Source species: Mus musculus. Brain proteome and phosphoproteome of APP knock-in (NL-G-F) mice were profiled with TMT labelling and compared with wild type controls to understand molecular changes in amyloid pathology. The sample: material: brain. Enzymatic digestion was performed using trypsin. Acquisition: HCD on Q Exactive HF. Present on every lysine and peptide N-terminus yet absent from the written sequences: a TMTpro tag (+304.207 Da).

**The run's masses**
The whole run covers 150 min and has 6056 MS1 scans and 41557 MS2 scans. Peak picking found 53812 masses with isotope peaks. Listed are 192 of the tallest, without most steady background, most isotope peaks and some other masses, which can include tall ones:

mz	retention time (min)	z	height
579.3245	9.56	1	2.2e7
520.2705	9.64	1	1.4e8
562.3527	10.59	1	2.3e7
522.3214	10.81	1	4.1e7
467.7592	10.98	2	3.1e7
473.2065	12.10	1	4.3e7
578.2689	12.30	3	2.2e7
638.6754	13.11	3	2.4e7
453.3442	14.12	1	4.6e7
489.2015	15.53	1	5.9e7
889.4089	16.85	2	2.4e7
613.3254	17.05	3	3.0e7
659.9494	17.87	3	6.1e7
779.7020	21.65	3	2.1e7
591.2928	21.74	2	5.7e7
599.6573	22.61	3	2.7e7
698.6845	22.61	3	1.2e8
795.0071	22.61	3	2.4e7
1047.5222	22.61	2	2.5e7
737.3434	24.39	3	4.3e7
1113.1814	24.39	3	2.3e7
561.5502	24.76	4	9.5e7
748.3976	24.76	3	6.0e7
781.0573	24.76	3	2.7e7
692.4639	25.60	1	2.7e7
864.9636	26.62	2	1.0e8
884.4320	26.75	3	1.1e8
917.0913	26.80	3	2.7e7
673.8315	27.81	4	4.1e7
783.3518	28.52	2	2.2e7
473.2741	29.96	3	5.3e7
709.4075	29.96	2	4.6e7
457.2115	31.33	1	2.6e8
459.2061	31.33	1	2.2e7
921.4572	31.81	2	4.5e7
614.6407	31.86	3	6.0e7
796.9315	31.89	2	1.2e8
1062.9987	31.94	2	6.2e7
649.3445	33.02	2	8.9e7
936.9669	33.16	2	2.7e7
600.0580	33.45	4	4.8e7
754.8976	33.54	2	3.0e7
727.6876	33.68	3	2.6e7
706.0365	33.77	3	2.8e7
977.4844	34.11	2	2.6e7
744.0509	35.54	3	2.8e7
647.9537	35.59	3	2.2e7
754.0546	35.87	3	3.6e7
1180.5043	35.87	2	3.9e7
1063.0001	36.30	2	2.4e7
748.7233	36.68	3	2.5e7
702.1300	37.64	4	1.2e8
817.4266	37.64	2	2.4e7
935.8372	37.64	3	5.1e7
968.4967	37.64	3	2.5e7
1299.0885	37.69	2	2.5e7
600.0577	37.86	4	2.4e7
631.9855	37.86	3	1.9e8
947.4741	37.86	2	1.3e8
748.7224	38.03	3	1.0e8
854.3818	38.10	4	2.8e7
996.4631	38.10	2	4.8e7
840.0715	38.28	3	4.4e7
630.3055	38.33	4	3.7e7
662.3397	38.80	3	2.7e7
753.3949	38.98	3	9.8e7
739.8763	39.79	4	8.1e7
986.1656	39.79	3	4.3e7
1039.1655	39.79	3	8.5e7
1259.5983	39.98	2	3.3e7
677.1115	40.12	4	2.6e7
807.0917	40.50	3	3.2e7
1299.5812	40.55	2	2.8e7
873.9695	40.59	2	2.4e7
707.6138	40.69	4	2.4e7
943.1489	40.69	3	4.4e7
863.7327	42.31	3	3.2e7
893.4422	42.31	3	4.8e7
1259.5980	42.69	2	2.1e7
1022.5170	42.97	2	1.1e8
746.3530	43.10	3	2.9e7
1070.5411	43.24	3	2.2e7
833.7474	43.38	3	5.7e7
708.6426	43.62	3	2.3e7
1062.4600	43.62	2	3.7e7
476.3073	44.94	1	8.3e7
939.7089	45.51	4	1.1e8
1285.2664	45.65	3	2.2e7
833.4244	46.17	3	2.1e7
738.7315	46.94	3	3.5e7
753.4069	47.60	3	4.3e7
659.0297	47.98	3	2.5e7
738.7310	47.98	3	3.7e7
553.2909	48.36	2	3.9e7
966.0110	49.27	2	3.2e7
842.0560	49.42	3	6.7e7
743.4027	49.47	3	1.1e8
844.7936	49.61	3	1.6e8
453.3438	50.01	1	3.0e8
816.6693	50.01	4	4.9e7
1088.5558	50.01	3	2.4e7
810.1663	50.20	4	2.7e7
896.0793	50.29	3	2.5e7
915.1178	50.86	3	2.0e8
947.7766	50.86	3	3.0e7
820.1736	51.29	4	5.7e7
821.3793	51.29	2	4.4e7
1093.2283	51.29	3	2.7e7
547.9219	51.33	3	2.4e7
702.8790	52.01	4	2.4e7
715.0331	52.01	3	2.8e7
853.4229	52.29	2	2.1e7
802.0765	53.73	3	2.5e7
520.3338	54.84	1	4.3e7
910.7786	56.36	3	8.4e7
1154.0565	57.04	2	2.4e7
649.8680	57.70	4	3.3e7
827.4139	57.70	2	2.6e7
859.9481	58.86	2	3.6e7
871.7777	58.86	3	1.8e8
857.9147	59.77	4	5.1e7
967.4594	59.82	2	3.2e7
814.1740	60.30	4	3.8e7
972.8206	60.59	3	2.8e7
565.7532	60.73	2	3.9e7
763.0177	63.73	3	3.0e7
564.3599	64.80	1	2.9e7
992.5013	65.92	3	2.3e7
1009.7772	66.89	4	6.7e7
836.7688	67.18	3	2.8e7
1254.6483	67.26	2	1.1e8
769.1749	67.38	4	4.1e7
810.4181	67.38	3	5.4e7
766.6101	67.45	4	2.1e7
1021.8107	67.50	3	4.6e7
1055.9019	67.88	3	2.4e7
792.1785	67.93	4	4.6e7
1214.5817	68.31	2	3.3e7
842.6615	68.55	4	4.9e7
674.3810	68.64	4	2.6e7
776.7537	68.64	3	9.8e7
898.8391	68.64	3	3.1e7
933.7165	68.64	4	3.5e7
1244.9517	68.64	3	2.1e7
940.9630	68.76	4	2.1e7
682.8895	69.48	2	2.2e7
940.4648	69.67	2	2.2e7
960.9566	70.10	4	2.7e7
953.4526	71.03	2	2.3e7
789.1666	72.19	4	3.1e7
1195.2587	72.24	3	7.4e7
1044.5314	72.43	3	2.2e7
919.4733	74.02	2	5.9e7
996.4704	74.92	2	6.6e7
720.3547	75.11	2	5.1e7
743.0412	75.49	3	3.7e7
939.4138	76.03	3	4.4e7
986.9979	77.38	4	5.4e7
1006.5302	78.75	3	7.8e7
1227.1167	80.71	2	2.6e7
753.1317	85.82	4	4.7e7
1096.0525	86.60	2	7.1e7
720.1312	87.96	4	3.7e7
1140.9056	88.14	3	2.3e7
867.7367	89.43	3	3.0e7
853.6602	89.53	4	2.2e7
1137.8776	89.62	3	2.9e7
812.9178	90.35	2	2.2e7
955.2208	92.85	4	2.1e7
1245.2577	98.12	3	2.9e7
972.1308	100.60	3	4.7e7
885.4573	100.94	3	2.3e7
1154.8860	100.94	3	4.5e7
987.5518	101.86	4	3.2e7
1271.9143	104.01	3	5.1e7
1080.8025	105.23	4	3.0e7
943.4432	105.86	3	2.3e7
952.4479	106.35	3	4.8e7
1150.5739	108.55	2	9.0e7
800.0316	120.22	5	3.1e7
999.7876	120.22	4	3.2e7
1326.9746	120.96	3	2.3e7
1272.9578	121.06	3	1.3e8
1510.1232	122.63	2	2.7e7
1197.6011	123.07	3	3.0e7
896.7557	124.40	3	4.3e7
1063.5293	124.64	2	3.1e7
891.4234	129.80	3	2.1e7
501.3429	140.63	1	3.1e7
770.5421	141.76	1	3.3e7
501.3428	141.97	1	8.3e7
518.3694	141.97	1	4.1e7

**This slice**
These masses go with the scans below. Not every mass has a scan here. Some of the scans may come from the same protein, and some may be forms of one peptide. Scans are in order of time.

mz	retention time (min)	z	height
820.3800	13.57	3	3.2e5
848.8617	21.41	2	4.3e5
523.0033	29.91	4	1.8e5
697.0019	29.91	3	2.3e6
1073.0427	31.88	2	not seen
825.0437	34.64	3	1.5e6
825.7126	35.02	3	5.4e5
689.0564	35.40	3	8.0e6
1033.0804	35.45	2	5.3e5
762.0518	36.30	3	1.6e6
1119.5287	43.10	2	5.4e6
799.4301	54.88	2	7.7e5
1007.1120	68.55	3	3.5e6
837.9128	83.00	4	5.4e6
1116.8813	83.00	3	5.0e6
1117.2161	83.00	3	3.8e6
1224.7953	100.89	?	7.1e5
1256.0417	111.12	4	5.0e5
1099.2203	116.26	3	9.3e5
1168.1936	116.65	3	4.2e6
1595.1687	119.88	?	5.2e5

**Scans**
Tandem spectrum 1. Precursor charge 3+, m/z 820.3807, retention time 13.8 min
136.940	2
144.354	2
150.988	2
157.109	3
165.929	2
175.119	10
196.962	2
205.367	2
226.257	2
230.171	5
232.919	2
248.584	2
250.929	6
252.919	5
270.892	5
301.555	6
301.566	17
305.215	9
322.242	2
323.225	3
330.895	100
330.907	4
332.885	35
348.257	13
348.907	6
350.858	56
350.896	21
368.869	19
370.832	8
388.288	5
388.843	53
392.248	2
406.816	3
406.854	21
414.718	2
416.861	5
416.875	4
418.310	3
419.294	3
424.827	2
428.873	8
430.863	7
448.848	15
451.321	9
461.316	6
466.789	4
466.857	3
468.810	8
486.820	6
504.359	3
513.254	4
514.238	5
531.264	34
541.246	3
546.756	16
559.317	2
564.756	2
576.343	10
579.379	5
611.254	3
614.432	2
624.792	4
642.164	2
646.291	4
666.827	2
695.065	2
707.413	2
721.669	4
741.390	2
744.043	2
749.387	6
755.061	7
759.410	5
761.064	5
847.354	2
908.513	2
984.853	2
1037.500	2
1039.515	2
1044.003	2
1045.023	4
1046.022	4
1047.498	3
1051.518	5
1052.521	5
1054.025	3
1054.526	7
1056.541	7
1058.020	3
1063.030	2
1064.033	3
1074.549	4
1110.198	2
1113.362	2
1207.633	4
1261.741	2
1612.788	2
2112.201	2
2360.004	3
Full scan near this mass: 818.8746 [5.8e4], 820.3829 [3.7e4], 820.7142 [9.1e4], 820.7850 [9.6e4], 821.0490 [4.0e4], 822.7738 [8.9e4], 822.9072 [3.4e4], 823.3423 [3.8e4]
Top hit: RDNS(ph)S(ph)IDKEDNQNR
P(correct): 90%
Peak annotations:
  175.119 y1+ +R
  531.264 y4+ +NQN
  646.291 y5+ +D
  1207.633 y7+ +KE
  461.316 b1+ +R
  576.343 b2+ +D
  157.109 y1-H2O+
  513.254 y4-H2O+
  514.238 y4-NH3+
  559.317 b2-NH3+
  759.410 b4-H3PO4+
  305.215 whole tag

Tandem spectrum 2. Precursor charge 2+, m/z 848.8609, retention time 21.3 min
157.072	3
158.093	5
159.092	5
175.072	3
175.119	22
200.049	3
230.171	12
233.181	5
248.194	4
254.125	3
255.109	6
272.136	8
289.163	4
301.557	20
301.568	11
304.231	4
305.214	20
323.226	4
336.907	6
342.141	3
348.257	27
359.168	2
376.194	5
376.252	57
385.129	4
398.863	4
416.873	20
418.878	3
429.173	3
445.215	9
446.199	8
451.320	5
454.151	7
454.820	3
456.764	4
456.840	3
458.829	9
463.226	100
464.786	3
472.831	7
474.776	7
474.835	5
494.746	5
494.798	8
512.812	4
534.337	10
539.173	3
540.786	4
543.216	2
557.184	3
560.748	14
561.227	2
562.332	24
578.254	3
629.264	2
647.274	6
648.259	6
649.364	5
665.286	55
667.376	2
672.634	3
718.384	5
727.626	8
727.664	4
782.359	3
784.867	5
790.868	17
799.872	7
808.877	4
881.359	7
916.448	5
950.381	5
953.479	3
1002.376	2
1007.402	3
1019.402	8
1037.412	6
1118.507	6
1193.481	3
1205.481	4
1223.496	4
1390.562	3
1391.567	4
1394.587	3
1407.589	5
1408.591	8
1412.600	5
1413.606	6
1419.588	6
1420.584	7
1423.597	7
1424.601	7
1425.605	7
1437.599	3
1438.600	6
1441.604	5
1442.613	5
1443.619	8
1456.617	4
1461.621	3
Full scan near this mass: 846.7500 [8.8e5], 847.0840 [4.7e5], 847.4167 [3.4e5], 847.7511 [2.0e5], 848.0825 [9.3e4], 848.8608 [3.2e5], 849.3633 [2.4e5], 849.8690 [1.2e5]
Top hit: AWSS(ph)TDSDSSNR
P(correct): 98%
Peak annotations:
  175.119 y1+ +R
  289.163 y2+ +N
  376.194 y3+ +S
  463.226 y4+ +S
  578.254 y5+ +D
  665.286 y6+ +S
  881.359 y8+ +TD
  376.252 b1+ +A
  562.332 b2+ +W
  649.364 b3+ +S
  158.093 y1-NH3+
  272.136 y2-NH3+
  359.168 y3-NH3+
  445.215 y4-H2O+
  446.199 y4-NH3+
  561.227 y5-NH3+
  647.274 y6-H2O+
  648.259 y6-NH3+
  950.381 y9-H3PO4+
  1037.412 y10-H3PO4+
  1223.496 y11-H3PO4+
  718.384 b4-H3PO4+
  1390.562 b10-H2O+
  348.257 a1+
  534.337 a2+
  799.872 prec-H3PO4++
  175.072 int(SS)
  159.092 imm(W)
  305.214 whole tag
  1391.567 b10-H2O+ 13C

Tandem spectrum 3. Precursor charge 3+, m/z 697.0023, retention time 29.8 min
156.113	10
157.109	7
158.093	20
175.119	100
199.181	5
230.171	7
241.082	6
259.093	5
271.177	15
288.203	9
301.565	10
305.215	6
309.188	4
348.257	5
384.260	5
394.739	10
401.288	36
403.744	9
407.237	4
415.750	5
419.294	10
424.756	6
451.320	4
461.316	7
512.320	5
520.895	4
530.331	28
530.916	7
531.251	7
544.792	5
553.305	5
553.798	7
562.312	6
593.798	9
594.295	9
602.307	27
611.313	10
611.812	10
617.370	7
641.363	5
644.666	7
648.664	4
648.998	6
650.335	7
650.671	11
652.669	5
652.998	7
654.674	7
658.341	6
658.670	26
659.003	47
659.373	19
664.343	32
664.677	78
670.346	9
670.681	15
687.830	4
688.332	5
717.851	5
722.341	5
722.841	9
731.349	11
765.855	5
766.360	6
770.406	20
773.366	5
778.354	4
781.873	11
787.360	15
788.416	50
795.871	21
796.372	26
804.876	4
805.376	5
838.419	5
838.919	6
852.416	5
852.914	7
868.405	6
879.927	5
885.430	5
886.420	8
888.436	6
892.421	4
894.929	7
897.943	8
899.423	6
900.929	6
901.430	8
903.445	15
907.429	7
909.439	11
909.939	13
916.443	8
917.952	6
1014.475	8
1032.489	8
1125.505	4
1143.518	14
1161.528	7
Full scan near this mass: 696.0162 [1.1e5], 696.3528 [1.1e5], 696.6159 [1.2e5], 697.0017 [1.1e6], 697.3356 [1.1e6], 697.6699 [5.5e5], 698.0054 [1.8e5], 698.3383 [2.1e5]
Top hit: RSS(ph)GREEDEEELLR
P(correct): 90%
Lower-ranked matches: RS(ph)SGREEDEEELLR (prob. 5%)
Localization is not certain.
Peak annotations, assuming the first:
  175.119 y1+ +R
  288.203 y2+ +L
  401.288 y3+ +L
  530.331 y4+ +E
  659.373 y5+ +E
  788.416 y6+ +E
  903.445 y7+ +D
  1032.489 y8+ +E
  1161.528 y9+ +E
  687.830 y11++ +GR
  461.316 b1+ +R
  157.109 y1-H2O+
  158.093 y1-NH3+
  271.177 y2-NH3+
  384.260 y3-NH3+
  512.320 y4-H2O+
  641.363 y5-H2O+
  770.406 y6-H2O+
  885.430 y7-H2O+
  886.420 y7-NH3+
  1014.475 y8-H2O+
  1143.518 y9-H2O+
  722.341 y12-H3PO4++
  765.855 y13-H3PO4++
  617.370 b3-H3PO4+
  309.188 b3-H3PO4++
  415.750 b5-H3PO4++
  544.792 b7-H3PO4++
  602.307 b8-H3PO4++
  731.349 b10-H3PO4++
  795.871 b11-H3PO4++
  852.416 b12-H3PO4++
  664.343 prec-H3PO4+++
  241.082 int(EE-H2O)
  259.093 int(EE)
  305.215 whole tag
  688.332 y11++ 13C
  766.360 y13-H3PO4++ 13C
  796.372 b11-H3PO4++ 13C
  852.914 b12-H3PO4++ 13C

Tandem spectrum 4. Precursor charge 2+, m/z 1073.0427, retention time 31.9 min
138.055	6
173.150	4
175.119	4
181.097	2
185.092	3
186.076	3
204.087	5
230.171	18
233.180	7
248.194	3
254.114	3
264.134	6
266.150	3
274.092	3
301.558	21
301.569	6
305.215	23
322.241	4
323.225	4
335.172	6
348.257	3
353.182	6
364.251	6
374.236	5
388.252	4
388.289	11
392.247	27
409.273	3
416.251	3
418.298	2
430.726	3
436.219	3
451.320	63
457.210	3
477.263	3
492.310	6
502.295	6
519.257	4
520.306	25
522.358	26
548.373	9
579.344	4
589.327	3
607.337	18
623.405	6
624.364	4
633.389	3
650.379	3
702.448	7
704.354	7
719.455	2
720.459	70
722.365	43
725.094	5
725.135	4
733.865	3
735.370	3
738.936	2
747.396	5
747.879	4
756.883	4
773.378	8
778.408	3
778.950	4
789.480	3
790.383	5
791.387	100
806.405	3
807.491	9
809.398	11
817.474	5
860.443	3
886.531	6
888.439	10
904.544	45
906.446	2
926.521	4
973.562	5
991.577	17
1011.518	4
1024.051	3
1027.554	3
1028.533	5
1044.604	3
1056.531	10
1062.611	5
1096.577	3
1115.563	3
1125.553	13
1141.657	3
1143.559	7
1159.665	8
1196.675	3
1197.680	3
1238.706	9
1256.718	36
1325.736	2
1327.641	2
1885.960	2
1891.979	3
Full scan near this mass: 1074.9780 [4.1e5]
Top hit: SQSDS(ph)PPASPSPTAK
P(correct): 99%
Peak annotations:
  451.320 y1+ +K
  522.358 y2+ +A
  623.405 y3+ +T
  720.459 y4+ +P
  807.491 y5+ +S
  904.544 y6+ +P
  991.577 y7+ +S
  1062.611 y8+ +A
  1159.665 y9+ +P
  1256.718 y10+ +P
  392.247 b1+ +S
  520.306 b2+ +Q
  607.337 b3+ +S
  722.365 b4+ +D
  702.448 y4-H2O+
  789.480 y5-H2O+
  886.531 y6-H2O+
  973.562 y7-H2O+
  1044.604 y8-H2O+
  1141.657 y9-H2O+
  1238.706 y10-H2O+
  1325.736 y11-H3PO4+
  502.295 b2-H2O+
  589.327 b3-H2O+
  704.354 b4-H2O+
  791.387 b5-H3PO4+
  888.439 b6-H3PO4+
  1056.531 b8-H3PO4+
  1143.559 b9-H3PO4+
  1327.641 b11-H3PO4+
  364.251 a1+
  492.310 a2+
  579.344 a3+
  1024.051 prec-H3PO4++
  185.092 int(SP)
  266.150 int(PPA)
  353.182 int(PPAS)
  305.215 whole tag

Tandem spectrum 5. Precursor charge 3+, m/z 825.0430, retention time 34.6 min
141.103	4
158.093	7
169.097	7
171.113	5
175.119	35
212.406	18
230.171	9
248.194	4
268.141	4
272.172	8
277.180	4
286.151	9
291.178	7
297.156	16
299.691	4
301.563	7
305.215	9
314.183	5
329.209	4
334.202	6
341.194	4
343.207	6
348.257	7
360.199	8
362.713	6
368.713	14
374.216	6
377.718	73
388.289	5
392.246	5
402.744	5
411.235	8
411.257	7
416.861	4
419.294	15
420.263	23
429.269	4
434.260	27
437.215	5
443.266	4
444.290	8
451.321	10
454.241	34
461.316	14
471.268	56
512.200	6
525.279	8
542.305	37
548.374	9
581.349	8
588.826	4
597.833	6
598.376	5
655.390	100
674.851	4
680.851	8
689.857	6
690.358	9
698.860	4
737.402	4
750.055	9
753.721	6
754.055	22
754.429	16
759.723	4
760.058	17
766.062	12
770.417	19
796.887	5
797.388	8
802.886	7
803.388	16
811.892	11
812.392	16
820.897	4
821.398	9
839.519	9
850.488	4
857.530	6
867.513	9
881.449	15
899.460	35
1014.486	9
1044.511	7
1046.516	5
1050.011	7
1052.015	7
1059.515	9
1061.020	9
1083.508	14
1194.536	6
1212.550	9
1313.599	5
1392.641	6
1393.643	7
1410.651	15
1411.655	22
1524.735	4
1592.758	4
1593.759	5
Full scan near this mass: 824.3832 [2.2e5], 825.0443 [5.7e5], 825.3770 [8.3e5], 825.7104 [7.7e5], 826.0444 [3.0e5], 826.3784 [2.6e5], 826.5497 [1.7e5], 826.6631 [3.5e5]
Top hit: RHSS(ph)LPTES(ph)DEDIAPAQR
P(correct): 85%
Lower-ranked matches: RHS(ph)SLPTES(ph)DEDIAPAQR (prob. 15%)
Localization is not certain.
Peak annotations, assuming the first:
  175.119 y1+ +R
  374.216 y3+ +AQ
  471.268 y4+ +P
  542.305 y5+ +A
  655.390 y6+ +I
  770.417 y7+ +D
  899.460 y8+ +E
  1014.486 y9+ +D
  461.316 b1+ +R
  598.376 b2+ +H
  299.691 b2++
  343.207 b3++ +S
  158.093 y1-NH3+
  286.151 y2-NH3+
  454.241 y4-NH3+
  525.279 y5-NH3+
  881.449 y8-H2O+
  1083.508 y10-H3PO4+
  1212.550 y11-H3PO4+
  1313.599 y12-H3PO4+
  1410.651 y13-H3PO4+
  581.349 b2-NH3+
  291.178 b2-NH3++
  334.202 b3-H2O++
  754.429 b4-H3PO4+
  377.718 b4-H3PO4++
  867.513 b5-H3PO4+
  434.260 b5-H3PO4++
  597.833 b8-H3PO4++
  141.103 int(AP-CO)
  169.097 int(AP)
  297.156 int(PAQ)
  305.215 whole tag
  1411.655 y13-H3PO4+ 13C

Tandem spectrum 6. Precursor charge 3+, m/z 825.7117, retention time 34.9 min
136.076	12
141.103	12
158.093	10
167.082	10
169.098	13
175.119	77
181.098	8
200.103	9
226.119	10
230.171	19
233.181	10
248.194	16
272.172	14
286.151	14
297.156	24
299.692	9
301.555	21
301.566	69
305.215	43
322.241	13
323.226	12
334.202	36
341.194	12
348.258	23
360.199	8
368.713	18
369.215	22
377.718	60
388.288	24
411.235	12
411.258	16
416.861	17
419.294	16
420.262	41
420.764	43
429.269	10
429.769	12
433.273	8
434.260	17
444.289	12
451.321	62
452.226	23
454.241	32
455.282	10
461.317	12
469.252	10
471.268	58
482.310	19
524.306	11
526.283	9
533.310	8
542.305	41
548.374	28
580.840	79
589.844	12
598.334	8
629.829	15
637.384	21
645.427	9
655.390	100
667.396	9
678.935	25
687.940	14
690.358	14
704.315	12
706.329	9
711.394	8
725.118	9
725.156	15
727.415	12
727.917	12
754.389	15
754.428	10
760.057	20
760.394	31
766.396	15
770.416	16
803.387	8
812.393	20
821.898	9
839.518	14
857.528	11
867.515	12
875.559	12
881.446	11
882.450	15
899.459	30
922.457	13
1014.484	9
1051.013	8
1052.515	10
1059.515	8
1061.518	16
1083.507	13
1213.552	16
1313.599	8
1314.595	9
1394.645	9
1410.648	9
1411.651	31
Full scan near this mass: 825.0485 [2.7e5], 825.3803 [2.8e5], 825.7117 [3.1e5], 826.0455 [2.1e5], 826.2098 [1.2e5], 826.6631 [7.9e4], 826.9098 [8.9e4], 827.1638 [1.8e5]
Top hit: RHS(ph)SLPTES(ph)DEDIAPAQR at M+2
P(correct): 90%
Lower-ranked matches: RHSS(ph)LPTES(ph)DEDIAPAQR at M+2 (prob. 5%)
Localization is not certain.
Peak annotations, assuming the first:
  175.119 y1+ +R
  471.268 y4+ +PAQ
  542.305 y5+ +A
  655.390 y6+ +I
  770.416 y7+ +D
  899.459 y8+ +E
  1014.484 y9+ +D
  461.317 b1+ +R
  299.692 b2++ +H
  158.093 y1-NH3+
  286.151 y2-NH3+
  454.241 y4-NH3+
  881.446 y8-H2O+
  1083.507 y10-H3PO4+
  1313.599 y12-H3PO4+
  1410.648 y13-H3PO4+
  667.396 b3-H3PO4+
  334.202 b3-H3PO4++
  754.428 b4-H3PO4+
  377.718 b4-H3PO4++
  867.515 b5-H3PO4+
  434.260 b5-H3PO4++
  533.310 b7-H3PO4++
  297.156 int(PAQ)
  305.215 whole tag
  882.450 y8-H2O+ 13C
  1314.595 y12-H3PO4+ 13C
  1411.651 y13-H3PO4+ 13C

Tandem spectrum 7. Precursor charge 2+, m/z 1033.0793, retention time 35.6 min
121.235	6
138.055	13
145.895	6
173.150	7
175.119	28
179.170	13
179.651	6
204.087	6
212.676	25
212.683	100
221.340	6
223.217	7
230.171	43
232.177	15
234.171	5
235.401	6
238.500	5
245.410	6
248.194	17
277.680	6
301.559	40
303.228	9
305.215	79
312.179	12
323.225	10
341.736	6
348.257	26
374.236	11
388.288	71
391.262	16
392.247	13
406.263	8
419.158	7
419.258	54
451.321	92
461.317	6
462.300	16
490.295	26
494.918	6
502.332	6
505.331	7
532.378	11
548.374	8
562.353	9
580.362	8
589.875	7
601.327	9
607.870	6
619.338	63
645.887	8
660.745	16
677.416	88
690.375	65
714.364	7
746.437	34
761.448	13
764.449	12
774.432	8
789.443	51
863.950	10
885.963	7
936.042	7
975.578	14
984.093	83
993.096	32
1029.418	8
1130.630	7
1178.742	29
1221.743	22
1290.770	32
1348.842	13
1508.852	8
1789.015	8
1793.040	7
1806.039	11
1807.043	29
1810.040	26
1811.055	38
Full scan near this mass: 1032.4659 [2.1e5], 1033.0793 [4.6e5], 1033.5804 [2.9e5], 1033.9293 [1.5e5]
Top hit: NAEAVKS(ph)PEK
P(correct): 99%
Peak annotations:
  451.321 y1+ +K
  580.362 y2+ +E
  677.416 y3+ +P
  419.258 b1+ +N
  490.295 b2+ +A
  619.338 b3+ +E
  690.375 b4+ +A
  789.443 b5+ +V
  1221.743 b6+ +K
  562.353 y2-H2O+
  746.437 y4-H3PO4+
  1178.742 y5-H3PO4+
  589.875 y5-H3PO4++
  1348.842 y7-H3PO4+
  601.327 b3-H2O+
  1290.770 b7-H3PO4+
  645.887 b7-H3PO4++
  391.262 a1+
  462.300 a2+
  761.448 a5+
  984.093 prec-H3PO4++
  532.378 int(VK)
  305.215 whole tag

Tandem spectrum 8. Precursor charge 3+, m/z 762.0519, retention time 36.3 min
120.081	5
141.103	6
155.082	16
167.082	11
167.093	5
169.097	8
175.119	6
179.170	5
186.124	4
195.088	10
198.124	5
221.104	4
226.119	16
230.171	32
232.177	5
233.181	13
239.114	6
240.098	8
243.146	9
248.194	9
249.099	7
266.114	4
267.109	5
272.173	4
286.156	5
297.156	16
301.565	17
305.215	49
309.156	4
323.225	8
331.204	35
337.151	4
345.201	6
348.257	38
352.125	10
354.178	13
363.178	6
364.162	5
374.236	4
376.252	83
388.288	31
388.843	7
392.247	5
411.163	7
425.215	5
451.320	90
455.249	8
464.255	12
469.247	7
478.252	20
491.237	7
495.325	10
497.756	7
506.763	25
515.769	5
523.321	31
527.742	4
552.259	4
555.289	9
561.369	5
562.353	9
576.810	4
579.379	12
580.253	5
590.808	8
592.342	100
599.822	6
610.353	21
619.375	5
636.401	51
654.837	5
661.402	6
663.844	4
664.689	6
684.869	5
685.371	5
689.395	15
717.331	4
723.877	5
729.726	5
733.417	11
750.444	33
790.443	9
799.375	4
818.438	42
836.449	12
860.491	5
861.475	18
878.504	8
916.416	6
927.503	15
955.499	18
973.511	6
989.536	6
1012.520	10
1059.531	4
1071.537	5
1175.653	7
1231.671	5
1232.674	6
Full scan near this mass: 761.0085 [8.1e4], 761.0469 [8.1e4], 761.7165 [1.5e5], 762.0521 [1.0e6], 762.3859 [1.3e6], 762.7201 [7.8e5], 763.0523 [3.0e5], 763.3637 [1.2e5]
Top hit: AFS(ph)PEHGPAQQNGQK
P(correct): 99%
Peak annotations:
  451.320 y1+ +K
  579.379 y2+ +Q
  636.401 y3+ +G
  750.444 y4+ +N
  878.504 y5+ +Q
  1231.671 y9+
  684.869 y10++ +H
  376.252 b1+ +A
  523.321 b2+ +F
  916.416 b5+ +S(ph)PE
  561.369 y2-H2O+
  562.353 y2-NH3+
  619.375 y3-NH3+
  733.417 y4-NH3+
  861.475 y5-NH3+
  989.536 y6-NH3+
  592.342 b3-H3PO4+
  689.395 b4-H3PO4+
  818.438 b5-H3PO4+
  955.499 b6-H3PO4+
  478.252 b6-H3PO4++
  1012.520 b7-H3PO4+
  506.763 b7-H3PO4++
  555.289 b8-H3PO4++
  590.808 b9-H3PO4++
  654.837 b10-H3PO4++
  348.257 a1+
  495.325 a2+
  141.103 int(PA-CO)
  155.082 int(GP)
  167.093 int(HG-CO)
  169.097 int(PA)
  195.088 int(HG)
  226.119 int(GPA)
  239.114 int(EH-CO)
  249.099 int(EH-H2O)
  267.109 int(EH)
  297.156 int(PAQ)
  354.178 int(GPAQ)
  363.178 int(HGPA)
  364.162 int(PEH)
  425.215 int(PAQQ)
  120.081 imm(F)
  305.215 whole tag
  685.371 y10++ 13C
  1232.674 y9+ 13C

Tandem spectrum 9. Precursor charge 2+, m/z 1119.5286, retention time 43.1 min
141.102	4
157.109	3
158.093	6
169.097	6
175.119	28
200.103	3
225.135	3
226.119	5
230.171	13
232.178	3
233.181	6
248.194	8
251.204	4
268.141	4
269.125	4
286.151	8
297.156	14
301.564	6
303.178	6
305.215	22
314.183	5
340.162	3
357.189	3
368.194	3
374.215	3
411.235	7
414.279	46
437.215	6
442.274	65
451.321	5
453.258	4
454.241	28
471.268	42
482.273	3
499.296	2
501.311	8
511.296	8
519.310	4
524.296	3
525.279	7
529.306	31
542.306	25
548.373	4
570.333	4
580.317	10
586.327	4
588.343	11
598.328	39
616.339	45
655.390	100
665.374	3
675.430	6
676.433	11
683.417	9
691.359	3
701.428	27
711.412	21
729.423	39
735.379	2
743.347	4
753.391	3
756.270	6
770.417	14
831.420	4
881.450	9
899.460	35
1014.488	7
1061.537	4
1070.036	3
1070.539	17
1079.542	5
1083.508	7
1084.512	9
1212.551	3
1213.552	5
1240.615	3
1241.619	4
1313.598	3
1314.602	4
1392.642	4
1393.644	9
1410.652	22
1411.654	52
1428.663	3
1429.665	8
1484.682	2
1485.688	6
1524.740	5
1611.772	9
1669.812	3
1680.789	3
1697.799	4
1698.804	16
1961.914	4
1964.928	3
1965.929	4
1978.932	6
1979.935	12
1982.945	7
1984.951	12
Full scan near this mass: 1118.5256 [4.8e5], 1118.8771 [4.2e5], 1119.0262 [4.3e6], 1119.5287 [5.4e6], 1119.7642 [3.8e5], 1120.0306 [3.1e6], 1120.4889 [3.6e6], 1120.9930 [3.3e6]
Top hit: HSSLPTES(ph)DEDIAPAQR at M+1
P(correct): 85%
Lower-ranked matches: HSSLPT(ph)ESDEDIAPAQR at M+1 (prob. 10%)
Localization is not certain.
Peak annotations, assuming the first:
  175.119 y1+ +R
  303.178 y2+ +Q
  374.215 y3+ +A
  471.268 y4+ +P
  542.306 y5+ +A
  655.390 y6+ +I
  770.417 y7+ +D
  899.460 y8+ +E
  1014.488 y9+ +D
  442.274 b1+ +H
  529.306 b2+ +S
  616.339 b3+ +S
  729.423 b4+ +L
  157.109 y1-H2O+
  158.093 y1-NH3+
  286.151 y2-NH3+
  357.189 y3-NH3+
  453.258 y4-H2O+
  454.241 y4-NH3+
  525.279 y5-NH3+
  753.391 y7-NH3+
  881.450 y8-H2O+
  1083.508 y10-H3PO4+
  1212.551 y11-H3PO4+
  1313.598 y12-H3PO4+
  1410.652 y13-H3PO4+
  1697.799 y16-H3PO4+
  511.296 b2-H2O+
  598.328 b3-H2O+
  711.412 b4-H2O+
  1240.615 b9-H3PO4+
  1484.682 b11-H3PO4+
  414.279 a1+
  501.311 a2+
  588.343 a3+
  701.428 a4+
  1070.036 prec-H3PO4++
  141.102 int(AP-CO)
  169.097 int(AP)
  200.103 int(AQ)
  297.156 int(PAQ)
  368.194 int(APAQ)
  305.215 whole tag
  1070.539 prec-H3PO4++ 13C
  1084.512 y10-H3PO4+ 13C
  1213.552 y11-H3PO4+ 13C
  1241.619 b9-H3PO4+ 13C
  1314.602 y12-H3PO4+ 13C
  1411.654 y13-H3PO4+ 13C
  1485.688 b11-H3PO4+ 13C
  1698.804 y16-H3PO4+ 13C

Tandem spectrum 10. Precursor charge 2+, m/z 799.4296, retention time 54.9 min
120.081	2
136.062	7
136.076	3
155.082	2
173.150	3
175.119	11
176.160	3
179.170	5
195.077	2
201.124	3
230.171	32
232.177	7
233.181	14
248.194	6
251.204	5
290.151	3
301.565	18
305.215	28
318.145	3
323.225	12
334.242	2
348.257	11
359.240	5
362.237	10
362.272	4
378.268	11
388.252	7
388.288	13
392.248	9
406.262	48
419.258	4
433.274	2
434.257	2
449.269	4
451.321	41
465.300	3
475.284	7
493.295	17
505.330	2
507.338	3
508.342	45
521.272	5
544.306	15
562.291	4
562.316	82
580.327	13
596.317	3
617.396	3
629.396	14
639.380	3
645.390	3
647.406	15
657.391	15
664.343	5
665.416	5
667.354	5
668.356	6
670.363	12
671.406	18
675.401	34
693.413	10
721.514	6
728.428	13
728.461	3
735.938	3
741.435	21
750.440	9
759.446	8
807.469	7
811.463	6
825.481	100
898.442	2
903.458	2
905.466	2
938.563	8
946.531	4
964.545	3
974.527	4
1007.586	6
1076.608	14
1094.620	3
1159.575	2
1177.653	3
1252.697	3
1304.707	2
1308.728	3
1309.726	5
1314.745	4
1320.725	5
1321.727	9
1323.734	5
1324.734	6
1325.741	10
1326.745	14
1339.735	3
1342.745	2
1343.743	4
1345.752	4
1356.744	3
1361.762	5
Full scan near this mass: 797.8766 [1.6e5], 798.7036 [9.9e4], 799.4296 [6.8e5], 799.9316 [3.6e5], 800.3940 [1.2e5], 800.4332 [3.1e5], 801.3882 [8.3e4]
Top hit: TSS(ph)LPGYGK
P(correct): 99%
Peak annotations:
  451.321 y1+ +K
  508.342 y2+ +G
  671.406 y3+ +Y
  728.428 y4+ +G
  825.481 y5+ +P
  938.563 y6+ +L
  406.262 b1+ +T
  493.295 b2+ +S
  1007.586 y7-H3PO4+
  1094.620 y8-H3PO4+
  475.284 b2-H2O+
  562.316 b3-H3PO4+
  675.401 b4-H3PO4+
  378.268 a1+
  465.300 a2+
  750.440 prec-H3PO4++
  155.082 int(PG)
  318.145 int(PGY)
  136.076 imm(Y)
  305.215 whole tag

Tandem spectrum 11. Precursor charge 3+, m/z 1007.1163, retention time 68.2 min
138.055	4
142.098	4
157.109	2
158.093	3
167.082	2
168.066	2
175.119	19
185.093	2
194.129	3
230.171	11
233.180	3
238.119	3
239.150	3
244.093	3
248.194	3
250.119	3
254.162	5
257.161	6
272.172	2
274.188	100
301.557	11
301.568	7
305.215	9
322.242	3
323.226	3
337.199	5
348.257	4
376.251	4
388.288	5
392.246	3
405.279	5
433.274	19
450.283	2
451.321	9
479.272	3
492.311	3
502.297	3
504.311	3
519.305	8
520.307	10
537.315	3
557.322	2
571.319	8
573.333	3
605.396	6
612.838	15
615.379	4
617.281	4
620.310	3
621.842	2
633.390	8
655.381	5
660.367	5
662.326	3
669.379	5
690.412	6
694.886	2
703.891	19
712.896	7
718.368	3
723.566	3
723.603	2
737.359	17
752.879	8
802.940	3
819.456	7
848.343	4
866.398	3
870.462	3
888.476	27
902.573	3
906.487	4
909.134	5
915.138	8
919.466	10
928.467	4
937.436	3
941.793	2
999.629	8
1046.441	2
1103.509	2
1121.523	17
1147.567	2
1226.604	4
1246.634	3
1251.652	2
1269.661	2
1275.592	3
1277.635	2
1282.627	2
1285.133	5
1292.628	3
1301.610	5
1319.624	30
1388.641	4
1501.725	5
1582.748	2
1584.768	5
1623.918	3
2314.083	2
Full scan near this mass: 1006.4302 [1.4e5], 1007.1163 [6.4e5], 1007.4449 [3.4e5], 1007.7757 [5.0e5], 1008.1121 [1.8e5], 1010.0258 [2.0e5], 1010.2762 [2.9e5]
Top hit: QSLGES(ph)PRT(ph)LS(ph)PTPSAEGYQDVR
P(correct): 80%
Peak annotations:
  175.119 y1+ +R
  274.188 y2+ +V
  737.359 y6+
  866.398 y7+ +E
  937.436 y8+ +A
  1121.523 y10+ +PS
  1319.624 y12+ +PT
  433.274 b1+ +Q
  520.307 b2+ +S
  633.390 b3+ +L
  690.412 b4+ +G
  819.456 b5+ +E
  620.310 b8++ +S(ph)PR
  157.109 y1-H2O+
  158.093 y1-NH3+
  257.161 y2-NH3+
  662.326 y5-H2O+
  1103.509 y10-H2O+
  1301.610 y12-H2O+
  1388.641 y13-H3PO4+
  1501.725 y14-H3PO4+
  502.297 b2-H2O+
  615.379 b3-H2O+
  888.476 b6-H3PO4+
  571.319 b8-H3PO4++
  718.368 b10-H3PO4++
  405.279 a1+
  492.311 a2+
  605.396 a3+
  167.082 int(PS-H2O)
  185.093 int(PS)
  244.093 int(QD)
  254.162 int(PR)
  305.215 whole tag

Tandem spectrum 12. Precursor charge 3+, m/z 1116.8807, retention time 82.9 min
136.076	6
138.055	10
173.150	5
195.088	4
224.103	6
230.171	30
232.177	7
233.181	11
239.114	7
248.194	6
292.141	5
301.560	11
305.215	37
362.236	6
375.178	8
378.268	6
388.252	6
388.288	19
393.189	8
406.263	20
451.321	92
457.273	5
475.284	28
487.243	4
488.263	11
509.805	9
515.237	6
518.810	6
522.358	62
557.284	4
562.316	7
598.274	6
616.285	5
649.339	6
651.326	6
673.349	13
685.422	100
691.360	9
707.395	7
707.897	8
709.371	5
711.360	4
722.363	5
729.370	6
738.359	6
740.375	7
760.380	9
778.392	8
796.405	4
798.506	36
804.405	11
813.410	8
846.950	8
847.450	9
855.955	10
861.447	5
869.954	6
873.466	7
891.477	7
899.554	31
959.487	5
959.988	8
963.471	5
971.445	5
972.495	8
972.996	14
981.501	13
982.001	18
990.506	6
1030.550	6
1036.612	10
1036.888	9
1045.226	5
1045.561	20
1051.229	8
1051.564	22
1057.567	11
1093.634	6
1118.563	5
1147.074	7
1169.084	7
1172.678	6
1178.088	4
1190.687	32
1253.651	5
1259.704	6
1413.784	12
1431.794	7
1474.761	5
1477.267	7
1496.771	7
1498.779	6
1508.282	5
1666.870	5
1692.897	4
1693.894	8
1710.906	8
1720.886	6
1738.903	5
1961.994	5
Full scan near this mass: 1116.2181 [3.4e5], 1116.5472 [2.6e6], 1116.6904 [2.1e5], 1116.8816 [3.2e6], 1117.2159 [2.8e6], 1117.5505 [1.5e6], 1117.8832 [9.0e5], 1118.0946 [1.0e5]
Top hit: TSSESIYS(ph)RPGSSIPGS(ph)PGHTIYAK at M+1
P(correct): 55%
Lower-ranked matches: TSSES(ph)IYSRPGSSIPGS(ph)PGHTIYAK at M+1 (prob. 25%); TS(ph)SESIYSRPGSSIPGS(ph)PGHTIYAK at M+1 (prob. 5%); TSS(ph)ESIYSRPGSSIPGS(ph)PGHTIYAK at M+1 (prob. 5%)
Localization is not certain.
Peak annotations, assuming the first:
  451.321 y1+ +K
  522.358 y2+ +A
  685.422 y3+ +Y
  798.506 y4+ +I
  899.554 y5+ +T
  1036.612 y6+ +H
  518.810 y6++
  1093.634 y7+ +G
  1190.687 y8+ +P
  406.263 b1+ +T
  709.371 b4+ +SSE
  796.405 b5+ +S
  509.805 y6-H2O++
  1172.678 y8-H2O+
  1259.704 y9-H3PO4+
  1413.784 y11-H3PO4+
  707.395 y11-H3PO4++
  475.284 b2-H2O+
  562.316 b3-H2O+
  691.360 b4-H2O+
  778.392 b5-H2O+
  891.477 b6-H2O+
  649.339 b9-H3PO4++
  813.410 b13-H3PO4++
  1738.903 b14-H3PO4+
  869.954 b14-H3PO4++
  378.268 a1+
  195.088 int(GH)
  239.114 int(HT)
  292.141 int(PGH)
  393.189 int(PGHT)
  136.076 imm(Y)
  305.215 whole tag
  707.897 y11-H3PO4++ 13C

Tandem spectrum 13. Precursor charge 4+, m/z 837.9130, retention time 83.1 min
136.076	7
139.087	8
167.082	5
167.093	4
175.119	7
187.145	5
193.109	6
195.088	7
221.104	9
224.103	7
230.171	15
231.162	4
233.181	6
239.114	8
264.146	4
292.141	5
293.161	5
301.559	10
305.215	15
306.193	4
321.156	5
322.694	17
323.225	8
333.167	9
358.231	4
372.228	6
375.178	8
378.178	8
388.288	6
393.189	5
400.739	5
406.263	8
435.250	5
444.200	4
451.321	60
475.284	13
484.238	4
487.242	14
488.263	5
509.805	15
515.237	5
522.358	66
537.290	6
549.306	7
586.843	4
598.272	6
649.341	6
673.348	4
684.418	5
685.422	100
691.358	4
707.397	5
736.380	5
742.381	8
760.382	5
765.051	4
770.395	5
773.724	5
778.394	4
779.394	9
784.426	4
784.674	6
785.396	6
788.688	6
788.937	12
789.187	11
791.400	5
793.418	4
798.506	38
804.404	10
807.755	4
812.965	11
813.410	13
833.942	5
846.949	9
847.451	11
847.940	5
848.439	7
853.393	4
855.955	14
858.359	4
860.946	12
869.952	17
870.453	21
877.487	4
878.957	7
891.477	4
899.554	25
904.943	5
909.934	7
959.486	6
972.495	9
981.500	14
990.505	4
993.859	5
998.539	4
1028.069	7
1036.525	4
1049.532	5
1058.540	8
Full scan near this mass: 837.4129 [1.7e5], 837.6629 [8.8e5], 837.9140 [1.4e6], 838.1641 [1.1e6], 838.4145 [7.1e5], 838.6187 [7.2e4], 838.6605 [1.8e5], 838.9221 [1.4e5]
Top hit: TS(ph)SESIYSRPGSSIPGS(ph)PGHTIYAK at M+1
P(correct): 60%
Lower-ranked matches: TSS(ph)ESIYSRPGSSIPGS(ph)PGHTIYAK at M+1 (prob. 25%)
Localization is not certain.
Peak annotations, assuming the first:
  451.321 y1+ +K
  522.358 y2+ +A
  685.422 y3+ +Y
  798.506 y4+ +I
  899.554 y5+ +T
  406.263 b1+ +T
  509.805 y6-H2O++
  586.843 y8-H2O++
  707.397 y11-H3PO4++
  475.284 b2-H3PO4+
  691.358 b4-H3PO4+
  778.394 b5-H3PO4+
  858.359 b5-H2O+
  891.477 b6-H3PO4+
  649.341 b9-H3PO4++
  813.410 b13-H3PO4++
  853.393 b13-H2O++
  869.952 b14-H3PO4++
  909.934 b14-H2O++
  167.093 int(GH-CO)
  195.088 int(GH)
  221.104 int(HT-H2O)
  239.114 int(HT)
  292.141 int(PGH)
  393.189 int(PGHT)
  136.076 imm(Y)
  305.215 whole tag
  779.394 b5-H3PO4+ 13C
  870.453 b14-H3PO4++ 13C

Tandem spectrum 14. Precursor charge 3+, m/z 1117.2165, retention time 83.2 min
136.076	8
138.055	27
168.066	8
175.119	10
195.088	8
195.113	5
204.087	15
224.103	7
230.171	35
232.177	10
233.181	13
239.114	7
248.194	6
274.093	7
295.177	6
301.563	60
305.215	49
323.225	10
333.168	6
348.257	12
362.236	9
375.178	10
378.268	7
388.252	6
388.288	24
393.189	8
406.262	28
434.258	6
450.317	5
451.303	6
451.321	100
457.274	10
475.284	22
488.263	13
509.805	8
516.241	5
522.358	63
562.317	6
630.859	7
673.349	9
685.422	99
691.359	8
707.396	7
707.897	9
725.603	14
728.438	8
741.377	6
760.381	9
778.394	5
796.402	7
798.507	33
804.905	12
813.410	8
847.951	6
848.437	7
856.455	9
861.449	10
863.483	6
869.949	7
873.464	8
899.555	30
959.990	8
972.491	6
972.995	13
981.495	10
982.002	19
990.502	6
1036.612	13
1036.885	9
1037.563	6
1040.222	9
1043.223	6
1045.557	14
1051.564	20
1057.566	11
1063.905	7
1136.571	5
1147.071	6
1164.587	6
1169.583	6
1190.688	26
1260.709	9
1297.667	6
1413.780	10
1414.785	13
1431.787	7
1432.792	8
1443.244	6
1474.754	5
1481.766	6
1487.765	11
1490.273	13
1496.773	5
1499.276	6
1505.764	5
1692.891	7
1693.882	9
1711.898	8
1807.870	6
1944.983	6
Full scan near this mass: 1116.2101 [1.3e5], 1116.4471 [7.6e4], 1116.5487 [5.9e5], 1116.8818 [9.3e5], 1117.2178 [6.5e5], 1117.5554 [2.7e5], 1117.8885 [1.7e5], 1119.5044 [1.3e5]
Top hit: TSSESIYS(ph)RPGSSIPGS(ph)PGHTIYAK at M+2
P(correct): 30%
Lower-ranked matches: TS(ph)SESIYSRPGSSIPGS(ph)PGHTIYAK at M+2 (prob. 15%); TSSESIYSRPGSS(ph)IPGS(ph)PGHTIYAK at M+2 (prob. 15%); TSS(ph)ESIYSRPGSSIPGS(ph)PGHTIYAK at M+2 (prob. 10%)
Localization is not certain.
Peak annotations, assuming the first:
  451.321 y1+ +K
  522.358 y2+ +A
  685.422 y3+ +Y
  798.507 y4+ +I
  899.555 y5+ +T
  1036.612 y6+ +H
  1190.688 y8+ +PG
  406.262 b1+ +T
  796.402 b5+
  509.805 y6-H2O++
  1413.780 y11-H3PO4+
  707.396 y11-H3PO4++
  475.284 b2-H2O+
  562.317 b3-H2O+
  691.359 b4-H2O+
  778.394 b5-H2O+
  1297.667 b9-H3PO4+
  813.410 b13-H3PO4++
  869.949 b14-H3PO4++
  378.268 a1+
  393.189 int(PGHT)
  136.076 imm(Y)
  305.215 whole tag
  707.897 y11-H3PO4++ 13C
  1414.785 y11-H3PO4+ 13C

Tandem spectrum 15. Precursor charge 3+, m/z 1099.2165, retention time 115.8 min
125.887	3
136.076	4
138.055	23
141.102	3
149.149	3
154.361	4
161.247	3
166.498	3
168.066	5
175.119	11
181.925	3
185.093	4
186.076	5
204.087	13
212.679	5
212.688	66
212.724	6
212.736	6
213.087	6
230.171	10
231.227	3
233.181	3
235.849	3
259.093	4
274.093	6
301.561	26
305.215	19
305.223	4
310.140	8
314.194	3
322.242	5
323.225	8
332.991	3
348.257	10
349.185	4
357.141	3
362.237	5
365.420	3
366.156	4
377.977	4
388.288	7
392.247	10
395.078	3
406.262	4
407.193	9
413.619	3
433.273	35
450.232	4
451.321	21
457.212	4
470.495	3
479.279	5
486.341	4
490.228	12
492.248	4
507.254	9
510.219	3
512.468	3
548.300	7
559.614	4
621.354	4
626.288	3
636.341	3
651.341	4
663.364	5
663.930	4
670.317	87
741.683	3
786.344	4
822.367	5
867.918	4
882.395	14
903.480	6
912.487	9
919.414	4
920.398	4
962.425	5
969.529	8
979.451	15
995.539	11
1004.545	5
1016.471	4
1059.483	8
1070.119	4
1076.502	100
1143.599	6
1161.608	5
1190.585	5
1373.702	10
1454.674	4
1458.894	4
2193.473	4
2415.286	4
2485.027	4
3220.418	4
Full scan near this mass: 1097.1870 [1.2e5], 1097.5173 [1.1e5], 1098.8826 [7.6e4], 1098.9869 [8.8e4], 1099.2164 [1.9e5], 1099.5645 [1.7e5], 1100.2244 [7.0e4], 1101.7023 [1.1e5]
Top hit: unassigned

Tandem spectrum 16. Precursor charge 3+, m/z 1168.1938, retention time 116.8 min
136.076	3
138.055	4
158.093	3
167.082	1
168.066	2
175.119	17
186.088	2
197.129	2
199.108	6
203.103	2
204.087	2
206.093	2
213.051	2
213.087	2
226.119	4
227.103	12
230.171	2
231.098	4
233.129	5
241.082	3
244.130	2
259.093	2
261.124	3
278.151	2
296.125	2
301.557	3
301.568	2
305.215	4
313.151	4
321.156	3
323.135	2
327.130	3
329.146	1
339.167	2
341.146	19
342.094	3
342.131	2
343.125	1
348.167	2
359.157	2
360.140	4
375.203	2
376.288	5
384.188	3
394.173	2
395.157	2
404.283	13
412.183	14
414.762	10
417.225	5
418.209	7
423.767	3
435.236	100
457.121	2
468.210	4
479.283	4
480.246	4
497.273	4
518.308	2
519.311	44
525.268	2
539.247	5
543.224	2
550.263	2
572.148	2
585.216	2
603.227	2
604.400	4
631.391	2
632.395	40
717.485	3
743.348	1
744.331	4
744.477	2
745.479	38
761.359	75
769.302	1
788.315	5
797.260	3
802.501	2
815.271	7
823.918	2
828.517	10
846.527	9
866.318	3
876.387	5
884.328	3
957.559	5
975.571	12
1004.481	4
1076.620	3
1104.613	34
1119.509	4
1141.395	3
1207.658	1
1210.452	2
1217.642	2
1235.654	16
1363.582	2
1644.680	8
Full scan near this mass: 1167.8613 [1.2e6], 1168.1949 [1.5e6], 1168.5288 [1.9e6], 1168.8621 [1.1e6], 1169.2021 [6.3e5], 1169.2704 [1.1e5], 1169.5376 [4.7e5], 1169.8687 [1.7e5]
Top hit: VDIITEEM(ox)PENALPS(ph)DEDDKDPNDP
P(correct): 50%
Lower-ranked matches: VDIITEEMPENALP(ox)S(ph)DEDDKDPNDP (prob. 15%); VDIITEEMPENALPS(ph)DEDDKDP(ox)NDP (prob. 15%)
Localization is not certain.
Peak annotations, assuming the first:
  231.098 y2+ +DP
  404.283 b1+ +V
  519.311 b2+ +D
  632.395 b3+ +I
  745.479 b4+ +I
  846.527 b5+ +T
  975.571 b6+ +E
  1104.613 b7+ +E
  213.087 y2-H2O+
  327.130 y3-H2O+
  828.517 b5-H2O+
  957.559 b6-H2O+
  376.288 a1+
  604.400 a3+
  717.485 a4+
  1076.620 a7+
  323.135 int(PEN-H2O)
  341.146 int(PEN)
  342.131 int(TEE-H2O)
  360.140 int(TEE)
  412.183 int(PENA)
  525.268 int(PENAL)
  305.215 whole tag

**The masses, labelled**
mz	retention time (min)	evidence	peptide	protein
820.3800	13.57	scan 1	RDNS(ph)S(ph)IDKEDNQNR	Arpp21
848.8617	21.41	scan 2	AWSS(ph)TDSDSSNR	Arpp21
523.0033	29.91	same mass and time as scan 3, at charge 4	RSS(ph)GREEDEEELLR (site uncertain)	Ablim1
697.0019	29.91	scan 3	RSS(ph)GREEDEEELLR (site uncertain)	Ablim1
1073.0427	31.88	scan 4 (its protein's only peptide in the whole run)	SQSDS(ph)PPASPSPTAK	Ppp1r12b (rests on one peptide)
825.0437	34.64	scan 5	RHSS(ph)LPTES(ph)DEDIAPAQR (site uncertain)	Ap3d1
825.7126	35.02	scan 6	RHS(ph)SLPTES(ph)DEDIAPAQR at M+2 (site uncertain)	Ap3d1
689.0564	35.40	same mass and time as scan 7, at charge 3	NAEAVKS(ph)PEK	Ap3d1
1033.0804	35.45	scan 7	NAEAVKS(ph)PEK	Ap3d1
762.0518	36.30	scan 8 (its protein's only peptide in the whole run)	AFS(ph)PEHGPAQQNGQK	Shisa9 (rests on one peptide)
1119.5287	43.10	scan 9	HSSLPTES(ph)DEDIAPAQR at M+1 (site uncertain)	Ap3d1
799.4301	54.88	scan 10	TSS(ph)LPGYGK	Ablim1
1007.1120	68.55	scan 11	QSLGES(ph)PRT(ph)LS(ph)PTPSAEGYQDVR (uncertain)	Ablim1, if the peptide is right
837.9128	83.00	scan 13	TS(ph)SESIYSRPGSSIPGS(ph)PGHTIYAK at M+1 (uncertain)	Ablim1, if the peptide is right
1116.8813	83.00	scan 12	TSSESIYS(ph)RPGSSIPGS(ph)PGHTIYAK at M+1 (site uncertain)	Ablim1
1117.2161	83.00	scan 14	TSSESIYS(ph)RPGSSIPGS(ph)PGHTIYAK at M+2 (only a guess)	Ablim1, if the peptide is right
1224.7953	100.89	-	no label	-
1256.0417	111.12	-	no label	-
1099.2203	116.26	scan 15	no label	-
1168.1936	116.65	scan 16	VDIITEEM(ox)PENALPS(ph)DEDDKDPNDP (uncertain)	Ap3d1, if the peptide is right
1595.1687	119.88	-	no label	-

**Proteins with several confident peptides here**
- Scans 1 and 2: 2 peptides of cAMP-regulated phosphoprotein 21 (Arpp21, Q9DCB4). These scans cover residues 253-266 and 359-370 of its 807 residues.
- Scans 3, 10 and 12: 3 peptides of Actin-binding LIM protein 1 (Ablim1, Q8K4G5). These scans cover residues 395-419, 669-682 and 736-744 of its 861 residues. Scans 11, 13 and 14 may belong here too.
- Scans 5, 6, 7 and 9: 3 peptides of AP-3 complex subunit delta-1 (Ap3d1, O54774). These scans cover residues 752-769 and 819-828 of its 1199 residues. Scan 16 may belong here too.